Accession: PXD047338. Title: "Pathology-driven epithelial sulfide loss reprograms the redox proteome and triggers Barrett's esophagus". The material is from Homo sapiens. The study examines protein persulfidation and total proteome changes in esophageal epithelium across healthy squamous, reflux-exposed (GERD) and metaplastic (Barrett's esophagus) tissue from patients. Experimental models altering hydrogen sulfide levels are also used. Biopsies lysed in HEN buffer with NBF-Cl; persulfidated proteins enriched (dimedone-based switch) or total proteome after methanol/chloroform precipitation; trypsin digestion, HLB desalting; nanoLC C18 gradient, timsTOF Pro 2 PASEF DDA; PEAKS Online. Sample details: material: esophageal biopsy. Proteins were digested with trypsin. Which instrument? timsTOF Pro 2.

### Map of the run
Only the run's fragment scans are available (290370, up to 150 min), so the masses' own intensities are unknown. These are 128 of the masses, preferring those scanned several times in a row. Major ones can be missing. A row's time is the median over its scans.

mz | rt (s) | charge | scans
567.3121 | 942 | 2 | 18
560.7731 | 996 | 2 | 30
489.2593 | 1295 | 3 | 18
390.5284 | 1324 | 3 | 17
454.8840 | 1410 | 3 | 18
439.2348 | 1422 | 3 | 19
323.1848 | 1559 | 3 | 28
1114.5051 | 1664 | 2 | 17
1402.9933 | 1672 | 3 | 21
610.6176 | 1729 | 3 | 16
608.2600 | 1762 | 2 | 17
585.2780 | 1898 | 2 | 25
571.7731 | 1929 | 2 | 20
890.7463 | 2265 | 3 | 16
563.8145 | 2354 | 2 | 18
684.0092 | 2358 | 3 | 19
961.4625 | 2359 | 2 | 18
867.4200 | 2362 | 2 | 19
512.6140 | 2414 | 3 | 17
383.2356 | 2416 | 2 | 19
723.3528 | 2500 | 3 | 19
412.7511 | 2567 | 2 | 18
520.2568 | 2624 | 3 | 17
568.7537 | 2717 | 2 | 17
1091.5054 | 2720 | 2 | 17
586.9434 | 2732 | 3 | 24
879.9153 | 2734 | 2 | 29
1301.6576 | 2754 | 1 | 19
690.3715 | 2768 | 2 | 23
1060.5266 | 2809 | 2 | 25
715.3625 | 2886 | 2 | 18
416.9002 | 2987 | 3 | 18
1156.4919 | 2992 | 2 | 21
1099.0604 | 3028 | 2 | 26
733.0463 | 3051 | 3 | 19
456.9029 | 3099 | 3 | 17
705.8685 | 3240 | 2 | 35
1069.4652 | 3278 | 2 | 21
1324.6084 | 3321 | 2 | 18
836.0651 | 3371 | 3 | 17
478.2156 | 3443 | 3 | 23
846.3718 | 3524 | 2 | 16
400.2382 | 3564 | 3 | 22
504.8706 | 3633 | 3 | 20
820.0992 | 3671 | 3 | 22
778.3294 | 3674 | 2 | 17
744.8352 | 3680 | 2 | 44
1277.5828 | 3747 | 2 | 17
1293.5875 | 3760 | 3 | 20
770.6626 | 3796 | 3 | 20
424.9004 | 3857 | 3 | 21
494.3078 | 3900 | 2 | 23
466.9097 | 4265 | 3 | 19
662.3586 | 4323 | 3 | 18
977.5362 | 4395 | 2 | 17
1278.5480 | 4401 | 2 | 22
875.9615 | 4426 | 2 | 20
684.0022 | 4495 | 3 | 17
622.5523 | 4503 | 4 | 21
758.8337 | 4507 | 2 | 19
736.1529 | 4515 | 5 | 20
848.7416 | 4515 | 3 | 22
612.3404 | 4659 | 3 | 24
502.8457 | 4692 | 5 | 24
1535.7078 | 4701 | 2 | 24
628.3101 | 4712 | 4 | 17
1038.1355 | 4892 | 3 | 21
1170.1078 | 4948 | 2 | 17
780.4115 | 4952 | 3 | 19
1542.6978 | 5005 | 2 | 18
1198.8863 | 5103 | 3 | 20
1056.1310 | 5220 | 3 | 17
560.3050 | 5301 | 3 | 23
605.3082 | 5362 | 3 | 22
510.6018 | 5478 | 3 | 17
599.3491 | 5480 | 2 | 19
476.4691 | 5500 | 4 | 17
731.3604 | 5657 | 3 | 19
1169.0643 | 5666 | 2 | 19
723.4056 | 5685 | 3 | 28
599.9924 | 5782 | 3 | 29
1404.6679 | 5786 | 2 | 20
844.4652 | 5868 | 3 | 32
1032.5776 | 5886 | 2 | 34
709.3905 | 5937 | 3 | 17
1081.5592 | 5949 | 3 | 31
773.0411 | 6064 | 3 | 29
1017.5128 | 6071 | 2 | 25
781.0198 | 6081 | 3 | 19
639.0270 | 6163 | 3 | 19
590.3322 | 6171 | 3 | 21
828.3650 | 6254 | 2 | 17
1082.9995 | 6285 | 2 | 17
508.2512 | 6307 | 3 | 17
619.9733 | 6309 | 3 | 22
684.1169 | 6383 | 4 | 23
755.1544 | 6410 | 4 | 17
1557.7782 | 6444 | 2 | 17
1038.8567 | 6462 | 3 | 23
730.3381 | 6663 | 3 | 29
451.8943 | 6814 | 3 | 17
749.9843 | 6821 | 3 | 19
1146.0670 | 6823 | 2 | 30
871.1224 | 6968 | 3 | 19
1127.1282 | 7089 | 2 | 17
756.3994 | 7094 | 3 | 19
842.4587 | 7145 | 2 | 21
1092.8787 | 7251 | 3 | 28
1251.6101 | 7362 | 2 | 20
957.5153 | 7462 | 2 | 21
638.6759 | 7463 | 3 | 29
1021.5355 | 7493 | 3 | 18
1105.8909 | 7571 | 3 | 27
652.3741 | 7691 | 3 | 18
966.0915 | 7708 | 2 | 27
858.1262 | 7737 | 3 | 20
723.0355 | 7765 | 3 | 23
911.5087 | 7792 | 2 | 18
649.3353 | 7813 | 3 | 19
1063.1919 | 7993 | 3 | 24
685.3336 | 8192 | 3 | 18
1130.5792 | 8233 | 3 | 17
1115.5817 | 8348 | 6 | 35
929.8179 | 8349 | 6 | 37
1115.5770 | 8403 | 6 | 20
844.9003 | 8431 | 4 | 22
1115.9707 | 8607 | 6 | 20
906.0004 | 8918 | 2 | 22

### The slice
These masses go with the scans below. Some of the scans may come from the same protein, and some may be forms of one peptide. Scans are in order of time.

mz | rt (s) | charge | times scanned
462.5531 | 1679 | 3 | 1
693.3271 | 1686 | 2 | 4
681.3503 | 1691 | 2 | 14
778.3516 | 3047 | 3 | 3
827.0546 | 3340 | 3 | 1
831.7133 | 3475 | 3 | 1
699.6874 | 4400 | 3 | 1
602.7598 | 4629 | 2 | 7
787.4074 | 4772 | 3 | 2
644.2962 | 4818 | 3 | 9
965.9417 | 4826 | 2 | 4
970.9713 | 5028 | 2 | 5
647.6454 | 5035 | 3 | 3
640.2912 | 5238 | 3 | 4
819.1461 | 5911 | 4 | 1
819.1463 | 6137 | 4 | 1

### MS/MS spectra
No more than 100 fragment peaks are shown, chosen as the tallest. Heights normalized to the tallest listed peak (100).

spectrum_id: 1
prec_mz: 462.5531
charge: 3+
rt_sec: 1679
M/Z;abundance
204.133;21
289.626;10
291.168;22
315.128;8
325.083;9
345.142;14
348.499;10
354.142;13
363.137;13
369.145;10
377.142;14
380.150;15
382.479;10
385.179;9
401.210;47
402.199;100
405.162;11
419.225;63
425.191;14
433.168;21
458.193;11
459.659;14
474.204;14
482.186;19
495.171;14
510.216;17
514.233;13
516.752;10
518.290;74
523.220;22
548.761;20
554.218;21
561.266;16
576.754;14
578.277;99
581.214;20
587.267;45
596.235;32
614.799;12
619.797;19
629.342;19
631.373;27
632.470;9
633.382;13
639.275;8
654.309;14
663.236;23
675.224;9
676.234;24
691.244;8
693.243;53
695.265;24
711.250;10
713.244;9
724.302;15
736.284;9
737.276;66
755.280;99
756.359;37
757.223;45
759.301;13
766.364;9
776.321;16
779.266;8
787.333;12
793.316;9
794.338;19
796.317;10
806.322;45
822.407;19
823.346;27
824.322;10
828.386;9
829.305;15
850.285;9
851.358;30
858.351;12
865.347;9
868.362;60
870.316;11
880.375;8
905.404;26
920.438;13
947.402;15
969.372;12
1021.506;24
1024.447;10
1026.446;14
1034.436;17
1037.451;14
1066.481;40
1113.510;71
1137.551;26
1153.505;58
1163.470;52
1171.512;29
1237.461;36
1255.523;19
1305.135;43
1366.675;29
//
Candidates, best first: {"EVATNSELVQSGK with an aluminium ion in place of three protons (+23.958 Da) (unlocalised)": "90%"}
Protein: Keratin, type I cytoskeletal 14 (KRT14, P02533) (or a close relative), a common contaminant
Assigned peaks: 204.133 (y2) | 291.168 (y3) | 401.210 (b4) | 402.199 (y4-NH3) | 419.225 (y4) | 518.290 (y5) | 619.797 (y12-H2O²⁺) | 631.373 (y6) | 737.276 (b7-H2O) | 755.280 (b7) | 766.364 (y7-H2O) | 868.362 (b8)

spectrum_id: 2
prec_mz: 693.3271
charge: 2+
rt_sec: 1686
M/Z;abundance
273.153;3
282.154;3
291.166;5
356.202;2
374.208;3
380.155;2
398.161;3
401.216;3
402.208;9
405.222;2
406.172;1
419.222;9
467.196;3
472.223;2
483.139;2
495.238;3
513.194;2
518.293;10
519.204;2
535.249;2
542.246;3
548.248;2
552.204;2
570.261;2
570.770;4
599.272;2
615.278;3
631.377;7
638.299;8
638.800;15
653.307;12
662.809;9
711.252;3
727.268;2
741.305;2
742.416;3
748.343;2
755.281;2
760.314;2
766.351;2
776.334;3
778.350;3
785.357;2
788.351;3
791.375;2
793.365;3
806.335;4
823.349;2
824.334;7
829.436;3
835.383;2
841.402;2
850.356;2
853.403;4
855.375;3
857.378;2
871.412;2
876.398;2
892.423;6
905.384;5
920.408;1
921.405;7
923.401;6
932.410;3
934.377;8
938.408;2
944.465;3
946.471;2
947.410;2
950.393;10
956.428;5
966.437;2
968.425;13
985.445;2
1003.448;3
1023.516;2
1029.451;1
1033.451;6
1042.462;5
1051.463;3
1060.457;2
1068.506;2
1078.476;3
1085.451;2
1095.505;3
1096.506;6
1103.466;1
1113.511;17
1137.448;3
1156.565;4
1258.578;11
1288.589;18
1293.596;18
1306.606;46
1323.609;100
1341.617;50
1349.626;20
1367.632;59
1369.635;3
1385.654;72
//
Candidates, best first: {"EVATNSELVQSGK and an aluminium ion in place of three protons (+23.958 Da), position not fixed by the fragments": "40%", "anything else": "60%"}
Protein: Keratin, type I cytoskeletal 14 (KRT14, P02533) (or a close relative), a common contaminant, if the peptide is right
Assigned peaks: 273.153 (y3-H2O) | 291.166 (y3) | 401.216 (y4-H2O) | 419.222 (y4) | 518.293 (y5) | 535.249 (y10-NH3²⁺) | 570.261 (y11-H2O²⁺) | 570.770 (y11-NH3²⁺) | 631.377 (y6) | 755.281 (b7) | 850.356 (b8-H2O) | 853.403 (y8-H2O) | 871.412 (y8) | 950.393 (b9-NH3) | 968.425 (y9-NH3) | 985.445 (y9) | 1068.506 (y10-H2O) | 1078.476 (b10-NH3) | 1095.505 (b10) | 1385.654 (prec)

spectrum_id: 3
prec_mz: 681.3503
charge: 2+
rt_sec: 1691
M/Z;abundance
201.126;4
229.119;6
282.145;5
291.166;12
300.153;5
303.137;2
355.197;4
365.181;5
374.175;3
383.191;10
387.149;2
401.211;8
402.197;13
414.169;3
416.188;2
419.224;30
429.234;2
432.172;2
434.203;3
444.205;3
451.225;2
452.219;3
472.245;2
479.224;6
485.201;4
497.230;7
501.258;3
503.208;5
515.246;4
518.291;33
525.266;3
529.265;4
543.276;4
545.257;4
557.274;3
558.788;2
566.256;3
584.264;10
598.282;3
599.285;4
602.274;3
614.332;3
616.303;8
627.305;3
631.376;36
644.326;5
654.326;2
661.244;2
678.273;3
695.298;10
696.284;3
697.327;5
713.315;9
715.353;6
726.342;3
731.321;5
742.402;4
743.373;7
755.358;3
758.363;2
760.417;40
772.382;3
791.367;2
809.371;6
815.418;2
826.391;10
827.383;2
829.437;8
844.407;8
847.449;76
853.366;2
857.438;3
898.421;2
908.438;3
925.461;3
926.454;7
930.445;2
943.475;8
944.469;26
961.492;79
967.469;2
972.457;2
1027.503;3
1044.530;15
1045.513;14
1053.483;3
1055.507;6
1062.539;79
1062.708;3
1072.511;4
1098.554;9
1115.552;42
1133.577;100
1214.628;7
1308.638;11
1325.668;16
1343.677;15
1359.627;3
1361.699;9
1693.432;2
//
Against scan 1, this peptide measures about 23.95 Da lighter. Shared peaks include that scan's y3, y4, y5 and y6. Shifted by that mass: that scan's b7 to 731.321, b8 to 844.407.
Candidates, best first: {"EVATNSELVQSGK": "99%"}
Protein: Keratin, type I cytoskeletal 14 (KRT14, P02533) (or a close relative), a common contaminant
Assigned peaks: 201.126 (a2) | 229.119 (b2) | 282.145 (b3-H2O) | 291.166 (y3) | 300.153 (b3) | 383.191 (b4-H2O) | 401.211 (y4-H2O) | 402.197 (y4-NH3) | 419.224 (y4) | 429.234 (internal SELV) | 432.172 (internal TNSE) | 444.205 (internal NSEL) | 472.245 (y9-H2O²⁺) | 497.230 (b5-H2O) | 501.258 (y5-NH3) | 515.246 (b5) | 518.291 (y5) | 584.264 (b6-H2O) | 602.274 (b6) | 631.376 (y6) | 713.315 (b7-H2O) | 731.321 (b7) | 742.402 (y7-H2O) | 760.417 (y7) | 826.391 (b8-H2O) | 827.383 (b8-NH3) | 829.437 (y8-H2O) | 844.407 (b8) | 847.449 (y8) | 925.461 (b9-H2O) | 926.454 (b9-NH3) | 943.475 (b9) | 944.469 (y9-NH3) | 961.492 (y9) | 1044.530 (y10-H2O) | 1045.513 (y10-NH3) | 1062.539 (y10) | 1115.552 (y11-H2O) | 1133.577 (y11) | 1214.628 (y12-H2O)

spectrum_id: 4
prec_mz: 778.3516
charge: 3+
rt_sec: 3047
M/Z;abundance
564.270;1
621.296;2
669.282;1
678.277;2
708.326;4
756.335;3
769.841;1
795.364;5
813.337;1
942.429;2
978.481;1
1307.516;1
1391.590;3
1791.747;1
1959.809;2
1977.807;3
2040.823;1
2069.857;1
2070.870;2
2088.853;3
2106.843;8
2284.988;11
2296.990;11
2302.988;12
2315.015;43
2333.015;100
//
Candidates, best first: unidentified

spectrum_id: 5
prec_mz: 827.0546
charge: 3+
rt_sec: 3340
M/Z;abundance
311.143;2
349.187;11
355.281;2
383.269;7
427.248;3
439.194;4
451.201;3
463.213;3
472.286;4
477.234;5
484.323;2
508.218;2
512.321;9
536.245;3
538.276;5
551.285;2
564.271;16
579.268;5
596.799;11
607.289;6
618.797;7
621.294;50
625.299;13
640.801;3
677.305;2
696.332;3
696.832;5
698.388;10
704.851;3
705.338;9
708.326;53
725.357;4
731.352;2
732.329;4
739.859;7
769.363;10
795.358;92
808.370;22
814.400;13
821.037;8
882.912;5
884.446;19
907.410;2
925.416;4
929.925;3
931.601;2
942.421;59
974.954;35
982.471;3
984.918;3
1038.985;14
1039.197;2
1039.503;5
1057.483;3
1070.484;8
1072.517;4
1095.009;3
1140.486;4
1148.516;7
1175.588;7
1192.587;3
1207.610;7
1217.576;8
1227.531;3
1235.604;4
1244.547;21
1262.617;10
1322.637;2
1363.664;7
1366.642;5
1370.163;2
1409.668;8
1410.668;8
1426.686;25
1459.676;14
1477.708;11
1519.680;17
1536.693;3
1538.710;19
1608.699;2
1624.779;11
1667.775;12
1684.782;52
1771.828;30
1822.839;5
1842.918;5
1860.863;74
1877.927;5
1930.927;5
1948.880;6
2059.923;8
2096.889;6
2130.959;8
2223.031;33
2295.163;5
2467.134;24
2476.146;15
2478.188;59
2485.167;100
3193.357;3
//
Candidates, best first: no reliable match

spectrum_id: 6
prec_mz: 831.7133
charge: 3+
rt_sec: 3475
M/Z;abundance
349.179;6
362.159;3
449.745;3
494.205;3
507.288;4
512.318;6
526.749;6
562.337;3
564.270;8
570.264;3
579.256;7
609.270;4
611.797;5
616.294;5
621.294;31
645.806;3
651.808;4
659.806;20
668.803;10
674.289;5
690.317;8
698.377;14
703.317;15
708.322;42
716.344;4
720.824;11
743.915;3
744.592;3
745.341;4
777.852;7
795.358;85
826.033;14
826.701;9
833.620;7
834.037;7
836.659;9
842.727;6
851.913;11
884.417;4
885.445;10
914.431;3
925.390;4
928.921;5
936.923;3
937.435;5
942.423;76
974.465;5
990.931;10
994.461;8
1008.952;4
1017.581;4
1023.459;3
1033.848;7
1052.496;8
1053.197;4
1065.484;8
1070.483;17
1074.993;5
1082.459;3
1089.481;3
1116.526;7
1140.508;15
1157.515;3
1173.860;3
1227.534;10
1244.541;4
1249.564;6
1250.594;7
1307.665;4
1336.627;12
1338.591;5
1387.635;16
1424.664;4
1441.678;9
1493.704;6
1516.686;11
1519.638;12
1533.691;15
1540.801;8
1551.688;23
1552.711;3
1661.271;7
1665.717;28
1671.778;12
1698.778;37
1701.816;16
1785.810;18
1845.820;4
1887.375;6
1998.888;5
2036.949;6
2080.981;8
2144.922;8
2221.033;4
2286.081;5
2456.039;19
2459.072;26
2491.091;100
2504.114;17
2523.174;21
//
Candidates, best first: {"RLLEGEDAHLS(+27.99)SSQFSSGSQSSR": "80%", "anything else": "20%"}
Protein: Keratin, type I cytoskeletal 14 (KRT14, P02533) (or a close relative), a common contaminant, if the peptide is right
Assigned peaks: 349.179 (y3) | 512.318 (b4) | 526.749 (y10-H2O²⁺) | 564.270 (y5) | 570.264 (y11-H2O²⁺) | 579.256 (y11²⁺) | 616.294 (b11-H2O²⁺) | 621.294 (y6) | 659.806 (b12-H2O²⁺) | 690.317 (y7-H2O) | 698.377 (b6) | 708.322 (y7) | 795.358 (y8) | 826.033 (prec-NH3³⁺) | 884.417 (b16-H2O²⁺) | 925.390 (y9-NH3) | 936.923 (b17²⁺) | 942.423 (y9) | 1008.952 (b19²⁺) | 1052.496 (y10-H2O) | 1070.483 (y10) | 1116.526 (b21²⁺) | 1140.508 (y11-NH3) | 1157.515 (y11) | 1227.534 (y12-NH3) | 1244.541 (y12) | 1336.627 (b12) | 1533.691 (b14-H2O) | 1698.778 (b15) | 1785.810 (b16) | 1998.888 (b19-H2O)

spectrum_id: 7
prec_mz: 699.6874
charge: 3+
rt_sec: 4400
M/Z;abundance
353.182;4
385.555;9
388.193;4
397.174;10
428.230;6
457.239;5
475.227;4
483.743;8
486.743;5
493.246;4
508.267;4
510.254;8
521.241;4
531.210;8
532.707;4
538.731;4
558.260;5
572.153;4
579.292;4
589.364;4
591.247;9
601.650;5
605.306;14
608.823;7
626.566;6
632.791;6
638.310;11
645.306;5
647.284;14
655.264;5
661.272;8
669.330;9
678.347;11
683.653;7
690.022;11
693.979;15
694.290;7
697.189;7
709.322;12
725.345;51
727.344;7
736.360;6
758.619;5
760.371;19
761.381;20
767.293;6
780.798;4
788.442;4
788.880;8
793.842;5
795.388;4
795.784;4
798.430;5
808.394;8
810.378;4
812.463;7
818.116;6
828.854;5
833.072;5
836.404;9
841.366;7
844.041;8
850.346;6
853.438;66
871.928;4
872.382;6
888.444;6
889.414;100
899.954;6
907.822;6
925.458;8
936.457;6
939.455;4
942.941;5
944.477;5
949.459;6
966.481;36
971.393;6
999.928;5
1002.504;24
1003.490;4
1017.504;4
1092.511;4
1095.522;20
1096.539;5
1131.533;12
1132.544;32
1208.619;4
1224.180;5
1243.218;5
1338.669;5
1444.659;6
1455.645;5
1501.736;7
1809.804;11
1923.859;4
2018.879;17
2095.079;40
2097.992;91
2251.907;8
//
Candidates, best first: {"RTM(+15.99)QNLEIELQSQLSM(+31.99)K": "90%"}
Protein: Keratin, type I cytoskeletal 14 (KRT14, P02533) (or a close relative), a common contaminant
Assigned peaks: 397.174 (y3) | 457.239 (internal LQSQ) | 475.227 (y8-NH3²⁺) | 483.743 (y8²⁺) | 493.246 (b8-NH3²⁺) | 510.254 (y4) | 638.310 (y5) | 647.284 (b5) | 669.330 (y11²⁺) | 678.347 (prec-CH4SO³⁺) | 725.345 (y6) | 760.371 (b6) | 872.382 (b7-NH3) | 889.414 (b7) | 949.459 (y8-NH3) | 966.481 (y8) | 1002.504 (b8) | 1095.522 (y9) | 1131.533 (b9) | 1208.619 (y10) | 1923.859 (y16-NH3)

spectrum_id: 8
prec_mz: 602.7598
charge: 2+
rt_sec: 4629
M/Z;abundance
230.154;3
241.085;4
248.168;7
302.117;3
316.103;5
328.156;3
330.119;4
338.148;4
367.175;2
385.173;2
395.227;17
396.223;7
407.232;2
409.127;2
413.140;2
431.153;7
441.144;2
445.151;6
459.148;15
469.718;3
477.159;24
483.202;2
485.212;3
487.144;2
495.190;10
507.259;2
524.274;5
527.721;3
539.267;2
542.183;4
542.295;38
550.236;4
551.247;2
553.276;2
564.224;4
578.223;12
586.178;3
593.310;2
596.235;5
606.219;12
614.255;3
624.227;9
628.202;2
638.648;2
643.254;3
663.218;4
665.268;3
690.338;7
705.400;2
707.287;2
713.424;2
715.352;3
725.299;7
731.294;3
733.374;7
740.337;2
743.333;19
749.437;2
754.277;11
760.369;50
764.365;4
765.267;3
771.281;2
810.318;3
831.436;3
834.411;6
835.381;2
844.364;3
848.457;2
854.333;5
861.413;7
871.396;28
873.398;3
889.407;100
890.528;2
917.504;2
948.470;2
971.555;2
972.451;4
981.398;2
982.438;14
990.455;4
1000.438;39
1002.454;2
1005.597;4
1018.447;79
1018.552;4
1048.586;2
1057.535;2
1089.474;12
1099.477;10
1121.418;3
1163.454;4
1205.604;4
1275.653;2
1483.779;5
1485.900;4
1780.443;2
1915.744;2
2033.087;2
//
Candidates, best first: {"DAEEW(+31.99)FFTK": "90%"}
Protein: Keratin, type I cytoskeletal 14 (KRT14, P02533) (or a close relative), a common contaminant
Assigned peaks: 230.154 (y2-H2O) | 395.227 (y3) | 445.151 (b4) | 459.148 (internal EEW(+31.99)-H2O) | 477.159 (internal EEW(+31.99)) | 542.295 (y4) | 614.255 (internal W(+31.99)FFT) | 624.227 (internal EEW(+31.99)F) | 663.218 (b5) | 743.333 (y5-NH3) | 760.369 (y5) | 871.396 (y6-H2O) | 889.407 (y6) | 1000.438 (y7-H2O) | 1018.447 (y7) | 1089.474 (y8)

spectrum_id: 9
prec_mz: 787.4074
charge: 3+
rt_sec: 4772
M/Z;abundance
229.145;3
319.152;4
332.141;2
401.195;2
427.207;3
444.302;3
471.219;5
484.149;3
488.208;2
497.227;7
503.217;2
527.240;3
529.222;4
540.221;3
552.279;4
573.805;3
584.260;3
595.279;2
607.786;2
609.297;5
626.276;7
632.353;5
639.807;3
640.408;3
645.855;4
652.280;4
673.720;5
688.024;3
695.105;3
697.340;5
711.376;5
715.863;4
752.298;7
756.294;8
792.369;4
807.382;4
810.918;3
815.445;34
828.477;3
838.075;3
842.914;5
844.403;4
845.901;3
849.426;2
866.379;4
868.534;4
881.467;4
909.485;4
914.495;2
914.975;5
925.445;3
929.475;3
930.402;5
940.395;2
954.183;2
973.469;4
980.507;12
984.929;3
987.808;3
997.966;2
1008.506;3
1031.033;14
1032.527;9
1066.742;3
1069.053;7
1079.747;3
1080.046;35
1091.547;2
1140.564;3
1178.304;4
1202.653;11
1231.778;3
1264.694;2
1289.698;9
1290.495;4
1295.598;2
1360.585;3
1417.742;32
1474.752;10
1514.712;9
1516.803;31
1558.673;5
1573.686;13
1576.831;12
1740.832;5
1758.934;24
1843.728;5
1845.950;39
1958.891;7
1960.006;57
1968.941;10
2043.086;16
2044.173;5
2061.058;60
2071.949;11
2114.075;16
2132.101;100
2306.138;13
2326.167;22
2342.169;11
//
Relative to scan 3, the neutral mass is about 998.51 Da heavier. Recurring here: scan 3's b8. Moved by the same mass: scan 3's y3 to 1289.698 (y11 here), y4 to 1417.742 (y12 here), y5 to 1516.803 (y13 here), y7 to 1758.934 (y15 here), y8 to 1845.950 (y16 here).
Candidates, best first: {"EVATNSELVQSGKSEIS(+27.99)ELRR": "55%", "EVATNSELVQSGKS(+27.99)EISELRR": "25%", "anything else": "20%"}
The doubt is over which residue is modified.
Protein: Keratin, type I cytoskeletal 14 (KRT14, P02533) (or a close relative), a common contaminant, if the peptide is right
Assigned peaks for the leading candidate: 444.302 (y3) | 497.227 (b5-H2O) | 584.260 (b6-H2O) | 715.863 (b14²⁺) | 815.445 (y14²⁺) | 844.403 (b8) | 914.495 (y16-H2O²⁺) | 914.975 (y16-NH3²⁺) | 925.445 (b9-H2O) | 980.507 (y17²⁺) | 1031.033 (y18²⁺) | 1140.564 (b11-H2O) | 1202.653 (y10) | 1289.698 (y11) | 1417.742 (y12) | 1516.803 (y13) | 1758.934 (y15) | 1845.950 (y16) | 1960.006 (y17) | 2061.058 (y18) | 2114.075 (y19-H2O) | 2132.101 (y19)

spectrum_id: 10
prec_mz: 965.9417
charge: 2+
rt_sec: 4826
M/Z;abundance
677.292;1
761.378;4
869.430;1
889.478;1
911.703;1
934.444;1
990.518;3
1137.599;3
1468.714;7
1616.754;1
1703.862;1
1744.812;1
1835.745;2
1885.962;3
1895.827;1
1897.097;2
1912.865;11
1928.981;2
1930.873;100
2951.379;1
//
Candidates, best first: {"DAEEW(+15.99)FFTKTEELNR": "35%", "anything else": "65%"}
Protein: Keratin, type I cytoskeletal 14 (KRT14, P02533) (or a close relative), a common contaminant, if the peptide is right
Assigned peaks: 761.378 (y6) | 889.478 (y7) | 990.518 (y8) | 1137.599 (y9) | 1468.714 (y11-H2O) | 1744.812 (y13) | 1930.873 (prec)

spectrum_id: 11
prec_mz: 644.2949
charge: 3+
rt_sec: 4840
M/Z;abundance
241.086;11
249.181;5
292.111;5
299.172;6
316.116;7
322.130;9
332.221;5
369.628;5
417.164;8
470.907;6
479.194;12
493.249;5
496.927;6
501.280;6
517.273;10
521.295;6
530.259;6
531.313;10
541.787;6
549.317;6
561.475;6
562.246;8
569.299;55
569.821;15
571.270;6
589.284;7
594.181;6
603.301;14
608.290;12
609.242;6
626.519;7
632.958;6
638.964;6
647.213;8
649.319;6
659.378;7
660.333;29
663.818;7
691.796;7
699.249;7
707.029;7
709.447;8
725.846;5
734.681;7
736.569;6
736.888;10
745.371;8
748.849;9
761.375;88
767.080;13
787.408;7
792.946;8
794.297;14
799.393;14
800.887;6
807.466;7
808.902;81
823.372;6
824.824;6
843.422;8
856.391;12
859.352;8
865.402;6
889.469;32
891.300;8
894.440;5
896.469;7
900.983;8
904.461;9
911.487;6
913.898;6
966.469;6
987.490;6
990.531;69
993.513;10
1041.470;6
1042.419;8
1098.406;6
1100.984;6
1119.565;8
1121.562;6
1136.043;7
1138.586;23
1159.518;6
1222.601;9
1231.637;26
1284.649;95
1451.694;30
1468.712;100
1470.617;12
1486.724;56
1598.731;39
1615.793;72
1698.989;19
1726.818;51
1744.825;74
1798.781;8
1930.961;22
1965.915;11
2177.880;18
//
Relative to scan 8, this peptide measures about 726.36 Da heavier. Moved by the same mass: that scan's y5 to 1486.724 (y11 here), y6 to 1615.793 (y12 here), y7 to 1744.825 (y13 here).
Candidates, best first: {"DAEEW(+15.99)FFTKTEELNR": "85%", "anything else": "15%"}
Protein: Keratin, type I cytoskeletal 14 (KRT14, P02533) (or a close relative), a common contaminant
Assigned peaks: 316.116 (b3) | 479.194 (internal EW(+15.99)F) | 569.299 (y9²⁺) | 660.333 (y5) | 691.796 (b11-H2O²⁺) | 761.375 (y6) | 794.297 (b6) | 799.393 (y12-H2O²⁺) | 889.469 (y7) | 990.531 (y8) | 1042.419 (b8) | 1119.565 (y9-H2O) | 1284.649 (y10) | 1468.712 (y11-H2O) | 1486.724 (y11) | 1598.731 (y12-NH3) | 1615.793 (y12) | 1726.818 (y13-H2O) | 1744.825 (y13)

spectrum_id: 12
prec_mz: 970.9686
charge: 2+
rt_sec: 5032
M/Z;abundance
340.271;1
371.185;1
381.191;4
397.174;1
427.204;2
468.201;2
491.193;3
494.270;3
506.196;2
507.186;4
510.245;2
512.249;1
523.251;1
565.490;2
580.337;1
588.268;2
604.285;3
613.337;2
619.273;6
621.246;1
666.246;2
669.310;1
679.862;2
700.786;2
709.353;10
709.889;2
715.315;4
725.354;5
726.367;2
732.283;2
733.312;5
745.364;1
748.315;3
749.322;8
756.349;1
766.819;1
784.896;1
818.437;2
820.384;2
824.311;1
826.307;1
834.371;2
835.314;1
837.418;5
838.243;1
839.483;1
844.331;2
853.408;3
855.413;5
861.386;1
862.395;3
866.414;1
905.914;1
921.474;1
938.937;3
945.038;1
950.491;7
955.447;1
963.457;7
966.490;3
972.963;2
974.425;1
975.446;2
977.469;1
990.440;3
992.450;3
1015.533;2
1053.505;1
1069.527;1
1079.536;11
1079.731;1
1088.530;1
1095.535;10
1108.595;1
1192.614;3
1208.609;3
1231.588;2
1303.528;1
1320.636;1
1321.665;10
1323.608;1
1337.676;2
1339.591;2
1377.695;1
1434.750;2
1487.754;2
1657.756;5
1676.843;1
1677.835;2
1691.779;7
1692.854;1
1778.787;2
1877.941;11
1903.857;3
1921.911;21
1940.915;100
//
Candidates, best first: {"TM(+15.99)QNLEIELQSQLSM(+31.99)K": "30%", "anything else": "70%"}
Protein: Keratin, type I cytoskeletal 14 (KRT14, P02533) (or a close relative), a common contaminant, if the peptide is right
Assigned peaks: 397.174 (y3) | 491.193 (b4) | 604.285 (b5) | 715.315 (b6-H2O) | 725.354 (y6) | 733.312 (b6) | 853.408 (y7) | 966.490 (y8) | 975.446 (b8) | 1088.530 (b9) | 1095.535 (y9) | 1208.609 (y10) | 1320.636 (y11-NH3) | 1337.676 (y11) | 1692.854 (y14)

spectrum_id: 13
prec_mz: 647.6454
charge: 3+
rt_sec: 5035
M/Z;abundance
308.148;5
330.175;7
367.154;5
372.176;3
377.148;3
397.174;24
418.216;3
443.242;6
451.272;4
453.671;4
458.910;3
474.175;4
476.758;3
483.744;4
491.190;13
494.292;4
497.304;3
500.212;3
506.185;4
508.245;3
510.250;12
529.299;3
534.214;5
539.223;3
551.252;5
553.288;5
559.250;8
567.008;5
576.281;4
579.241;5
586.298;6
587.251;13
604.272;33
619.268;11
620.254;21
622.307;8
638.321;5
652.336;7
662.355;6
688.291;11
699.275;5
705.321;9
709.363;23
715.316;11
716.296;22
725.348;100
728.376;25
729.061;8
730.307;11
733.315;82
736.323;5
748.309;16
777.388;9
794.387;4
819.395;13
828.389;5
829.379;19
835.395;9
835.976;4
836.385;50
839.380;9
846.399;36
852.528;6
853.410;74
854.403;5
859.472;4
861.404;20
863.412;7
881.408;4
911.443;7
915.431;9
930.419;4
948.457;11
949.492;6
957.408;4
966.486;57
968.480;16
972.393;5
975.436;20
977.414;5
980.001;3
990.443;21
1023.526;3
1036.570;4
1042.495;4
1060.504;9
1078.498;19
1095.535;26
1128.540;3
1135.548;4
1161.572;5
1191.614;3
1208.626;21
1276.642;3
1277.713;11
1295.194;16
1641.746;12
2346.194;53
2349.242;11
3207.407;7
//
Against scan 7, the neutral mass is about 156.13 Da lighter. Shared peaks include that scan's y3, y4, y5, y6, y8, y8²⁺, y9 and y10.
Candidates, best first: {"TM(+15.99)QNLEIELQSQLSM(+31.99)K": "90%"}
Protein: Keratin, type I cytoskeletal 14 (KRT14, P02533) (or a close relative), a common contaminant
Assigned peaks: 372.176 (internal EIE) | 377.148 (b3) | 397.174 (y3) | 483.744 (y8²⁺) | 491.190 (b4) | 510.250 (y4) | 576.281 (a5) | 587.251 (b5-NH3) | 604.272 (b5) | 638.321 (y5) | 705.321 (a6) | 715.316 (b6-H2O) | 716.296 (b6-NH3) | 725.348 (y6) | 733.315 (b6) | 828.389 (b7-H2O) | 829.379 (b7-NH3) | 835.395 (y7-H2O) | 836.385 (y7-NH3) | 846.399 (b7) | 853.410 (y7) | 911.443 (y15-H2O²⁺) | 966.486 (y8) | 975.436 (b8) | 1078.498 (y9-NH3) | 1095.535 (y9) | 1208.626 (y10)

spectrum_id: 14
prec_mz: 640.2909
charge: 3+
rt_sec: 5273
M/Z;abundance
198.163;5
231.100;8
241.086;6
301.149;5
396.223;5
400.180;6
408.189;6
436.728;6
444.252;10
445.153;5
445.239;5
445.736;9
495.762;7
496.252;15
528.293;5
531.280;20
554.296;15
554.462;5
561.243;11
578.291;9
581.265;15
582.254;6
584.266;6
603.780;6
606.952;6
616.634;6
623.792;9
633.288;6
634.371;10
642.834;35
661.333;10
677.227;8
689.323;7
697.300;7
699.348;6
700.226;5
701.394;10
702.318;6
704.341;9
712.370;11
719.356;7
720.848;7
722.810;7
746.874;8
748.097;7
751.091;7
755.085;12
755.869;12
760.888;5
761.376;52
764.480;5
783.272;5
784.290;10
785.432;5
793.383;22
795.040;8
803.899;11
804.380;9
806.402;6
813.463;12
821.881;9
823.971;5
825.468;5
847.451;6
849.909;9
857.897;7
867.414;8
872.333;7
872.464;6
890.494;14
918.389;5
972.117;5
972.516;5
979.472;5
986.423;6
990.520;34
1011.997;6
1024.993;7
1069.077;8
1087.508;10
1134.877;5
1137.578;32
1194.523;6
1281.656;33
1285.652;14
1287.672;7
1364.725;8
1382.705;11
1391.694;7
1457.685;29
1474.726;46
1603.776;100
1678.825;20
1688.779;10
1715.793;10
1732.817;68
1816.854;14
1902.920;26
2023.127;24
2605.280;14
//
Compared with scan 11, the neutral mass is about 12.01 Da lighter. Recurring here: that scan's y6 and y8. Moved by the same mass: scan 11's y11 to 1474.726, y12 to 1603.776, y13 to 1732.817.
Candidates, best first: {"DAEEW(+3.99)FFTKTEELNR": "90%"}
Protein: Keratin, type I cytoskeletal 14 (KRT14, P02533) (or a close relative), a common contaminant
Assigned peaks: 436.728 (y7-NH3²⁺) | 445.153 (b4) | 445.239 (y7²⁺) | 495.762 (y8²⁺) | 531.280 (y4) | 642.834 (y10²⁺) | 761.376 (y6) | 793.383 (y12-H2O²⁺) | 857.897 (y13-H2O²⁺) | 972.516 (y8-H2O) | 990.520 (y8) | 1137.578 (y9) | 1457.685 (y11-NH3) | 1474.726 (y11) | 1603.776 (y12) | 1715.793 (y13-NH3) | 1732.817 (y13)

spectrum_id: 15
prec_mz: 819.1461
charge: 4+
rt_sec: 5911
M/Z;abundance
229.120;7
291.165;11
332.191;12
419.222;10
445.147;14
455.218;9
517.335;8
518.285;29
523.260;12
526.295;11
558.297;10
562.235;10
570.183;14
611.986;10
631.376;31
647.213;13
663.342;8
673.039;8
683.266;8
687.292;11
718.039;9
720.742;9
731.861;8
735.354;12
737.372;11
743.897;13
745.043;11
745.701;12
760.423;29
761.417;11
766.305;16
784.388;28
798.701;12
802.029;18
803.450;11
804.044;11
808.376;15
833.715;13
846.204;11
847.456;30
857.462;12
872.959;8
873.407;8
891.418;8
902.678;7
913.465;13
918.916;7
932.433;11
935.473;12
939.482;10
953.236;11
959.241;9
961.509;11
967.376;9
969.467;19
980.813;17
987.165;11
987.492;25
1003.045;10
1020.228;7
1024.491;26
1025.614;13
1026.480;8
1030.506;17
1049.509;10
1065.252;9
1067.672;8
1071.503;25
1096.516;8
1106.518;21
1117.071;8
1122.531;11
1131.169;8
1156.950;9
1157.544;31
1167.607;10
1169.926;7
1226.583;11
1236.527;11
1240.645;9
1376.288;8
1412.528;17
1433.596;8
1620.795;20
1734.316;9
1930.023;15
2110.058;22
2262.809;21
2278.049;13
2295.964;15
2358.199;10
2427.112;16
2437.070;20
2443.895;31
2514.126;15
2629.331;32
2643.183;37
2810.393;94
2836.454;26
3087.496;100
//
Candidates, best first: {"DAEEW(+15.99)FFTKTEELNREVATNSELVQSGK": "35%", "anything else": "65%"}
Protein: Keratin, type I cytoskeletal 14 (KRT14, P02533) (or a close relative), a common contaminant, if the peptide is right
Assigned peaks: 291.165 (y3) | 419.222 (y4) | 518.285 (y5) | 523.260 (y10-NH3²⁺) | 558.297 (y11-H2O²⁺) | 631.376 (y6) | 760.423 (y7) | 847.456 (y8) | 872.959 (y16²⁺) | 961.509 (y9) | 1106.518 (b18²⁺) | 1240.645 (y22²⁺) | 2427.112 (b20) | 2514.126 (b21) | 2643.183 (b22) | 3087.496 (y26)

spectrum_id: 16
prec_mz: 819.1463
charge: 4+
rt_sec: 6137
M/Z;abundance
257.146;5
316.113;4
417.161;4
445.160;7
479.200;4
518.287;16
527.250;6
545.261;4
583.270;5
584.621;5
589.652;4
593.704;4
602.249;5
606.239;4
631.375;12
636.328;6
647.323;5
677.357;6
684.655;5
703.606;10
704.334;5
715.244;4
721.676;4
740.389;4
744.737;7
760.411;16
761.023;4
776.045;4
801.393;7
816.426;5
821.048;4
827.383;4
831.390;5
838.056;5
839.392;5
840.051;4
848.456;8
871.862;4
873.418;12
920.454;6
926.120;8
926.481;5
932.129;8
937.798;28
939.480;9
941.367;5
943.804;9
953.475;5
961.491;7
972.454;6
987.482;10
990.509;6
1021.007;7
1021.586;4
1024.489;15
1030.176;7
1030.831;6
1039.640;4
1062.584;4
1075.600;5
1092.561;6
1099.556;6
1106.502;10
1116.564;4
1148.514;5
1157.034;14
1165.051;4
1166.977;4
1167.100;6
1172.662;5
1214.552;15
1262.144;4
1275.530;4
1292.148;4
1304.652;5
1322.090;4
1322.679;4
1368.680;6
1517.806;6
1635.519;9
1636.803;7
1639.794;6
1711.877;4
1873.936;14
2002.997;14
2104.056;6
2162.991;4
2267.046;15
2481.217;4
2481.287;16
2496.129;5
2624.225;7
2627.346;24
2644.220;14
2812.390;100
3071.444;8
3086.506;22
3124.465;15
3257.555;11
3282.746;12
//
Compared with scan 11, this peptide measures about 1342.69 Da heavier. Recurring here: that scan's b3. Shifted by that mass: that scan's y5 to 2002.997 (y18 here), y6 to 2104.056 (y19 here), y10 to 2627.346 (y23 here).
Candidates, best first: {"DAEEW(+15.99)FFTKTEELNREVATNSELVQSGK": "85%", "anything else": "15%"}
Protein: Keratin, type I cytoskeletal 14 (KRT14, P02533) (or a close relative), a common contaminant
Assigned peaks: 316.113 (b3) | 417.161 (a4) | 445.160 (b4) | 518.287 (y5) | 631.375 (y6) | 760.411 (y7) | 816.426 (y15²⁺) | 941.367 (b7) | 943.804 (y24³⁺) | 961.491 (y9) | 1106.502 (b18²⁺) | 1116.564 (y20²⁺) | 1148.514 (b19-NH3²⁺) | 1157.034 (b19²⁺) | 1167.100 (y21²⁺) | 1322.090 (b22²⁺) | 1517.806 (y14) | 1873.936 (y17) | 2002.997 (y18) | 2104.056 (y19) | 2496.129 (b21-H2O) | 2627.346 (y23) | 2812.390 (y24-NH3)

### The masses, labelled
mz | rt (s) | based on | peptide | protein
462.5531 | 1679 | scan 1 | EVATNSELVQSGK with an aluminium ion in place of three protons (+23.958 Da); the site is not settled | KRT14 (or a close relative), a contaminant
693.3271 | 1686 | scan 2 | EVATNSELVQSGK with an aluminium ion in place of three protons (+23.958 Da); the site is not settled (only a guess) | KRT14 (or a close relative), a contaminant, if the peptide is right
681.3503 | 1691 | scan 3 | EVATNSELVQSGK | KRT14 (or a close relative), a contaminant
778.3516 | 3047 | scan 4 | unassigned | -
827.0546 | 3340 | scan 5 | unassigned | -
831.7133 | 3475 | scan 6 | RLLEGEDAHLS(+27.99)SSQFSSGSQSSR (uncertain) | KRT14 (or a close relative), a contaminant, if the peptide is right
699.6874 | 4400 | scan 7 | RTM(+15.99)QNLEIELQSQLSM(+31.99)K | KRT14 (or a close relative), a contaminant
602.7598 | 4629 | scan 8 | DAEEW(+31.99)FFTK | KRT14 (or a close relative), a contaminant
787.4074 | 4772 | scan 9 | EVATNSELVQSGKSEIS(+27.99)ELRR (uncertain) | KRT14 (or a close relative), a contaminant, if the peptide is right
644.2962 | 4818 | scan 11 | DAEEW(+15.99)FFTKTEELNR | KRT14 (or a close relative), a contaminant
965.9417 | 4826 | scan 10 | DAEEW(+15.99)FFTKTEELNR (only a guess) | KRT14 (or a close relative), a contaminant, if the peptide is right
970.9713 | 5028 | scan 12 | TM(+15.99)QNLEIELQSQLSM(+31.99)K (only a guess) | KRT14 (or a close relative), a contaminant, if the peptide is right
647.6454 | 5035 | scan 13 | TM(+15.99)QNLEIELQSQLSM(+31.99)K | KRT14 (or a close relative), a contaminant
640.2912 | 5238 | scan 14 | DAEEW(+3.99)FFTKTEELNR | KRT14 (or a close relative), a contaminant
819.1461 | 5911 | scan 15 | DAEEW(+15.99)FFTKTEELNREVATNSELVQSGK (only a guess) | KRT14 (or a close relative), a contaminant, if the peptide is right
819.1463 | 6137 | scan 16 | DAEEW(+15.99)FFTKTEELNREVATNSELVQSGK | KRT14 (or a close relative), a contaminant

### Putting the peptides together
- Scans 1, 3, 7, 8, 11, 13, 14 and 16: 6 peptides of Keratin, type I cytoskeletal 14 (KRT14, P02533), a common contaminant. These scans cover residues 301-328 and 336-352 of its 472 residues. 1 of the peptides could also come from a close relative. Scans 2, 6, 9, 10, 12 and 15 may belong here too.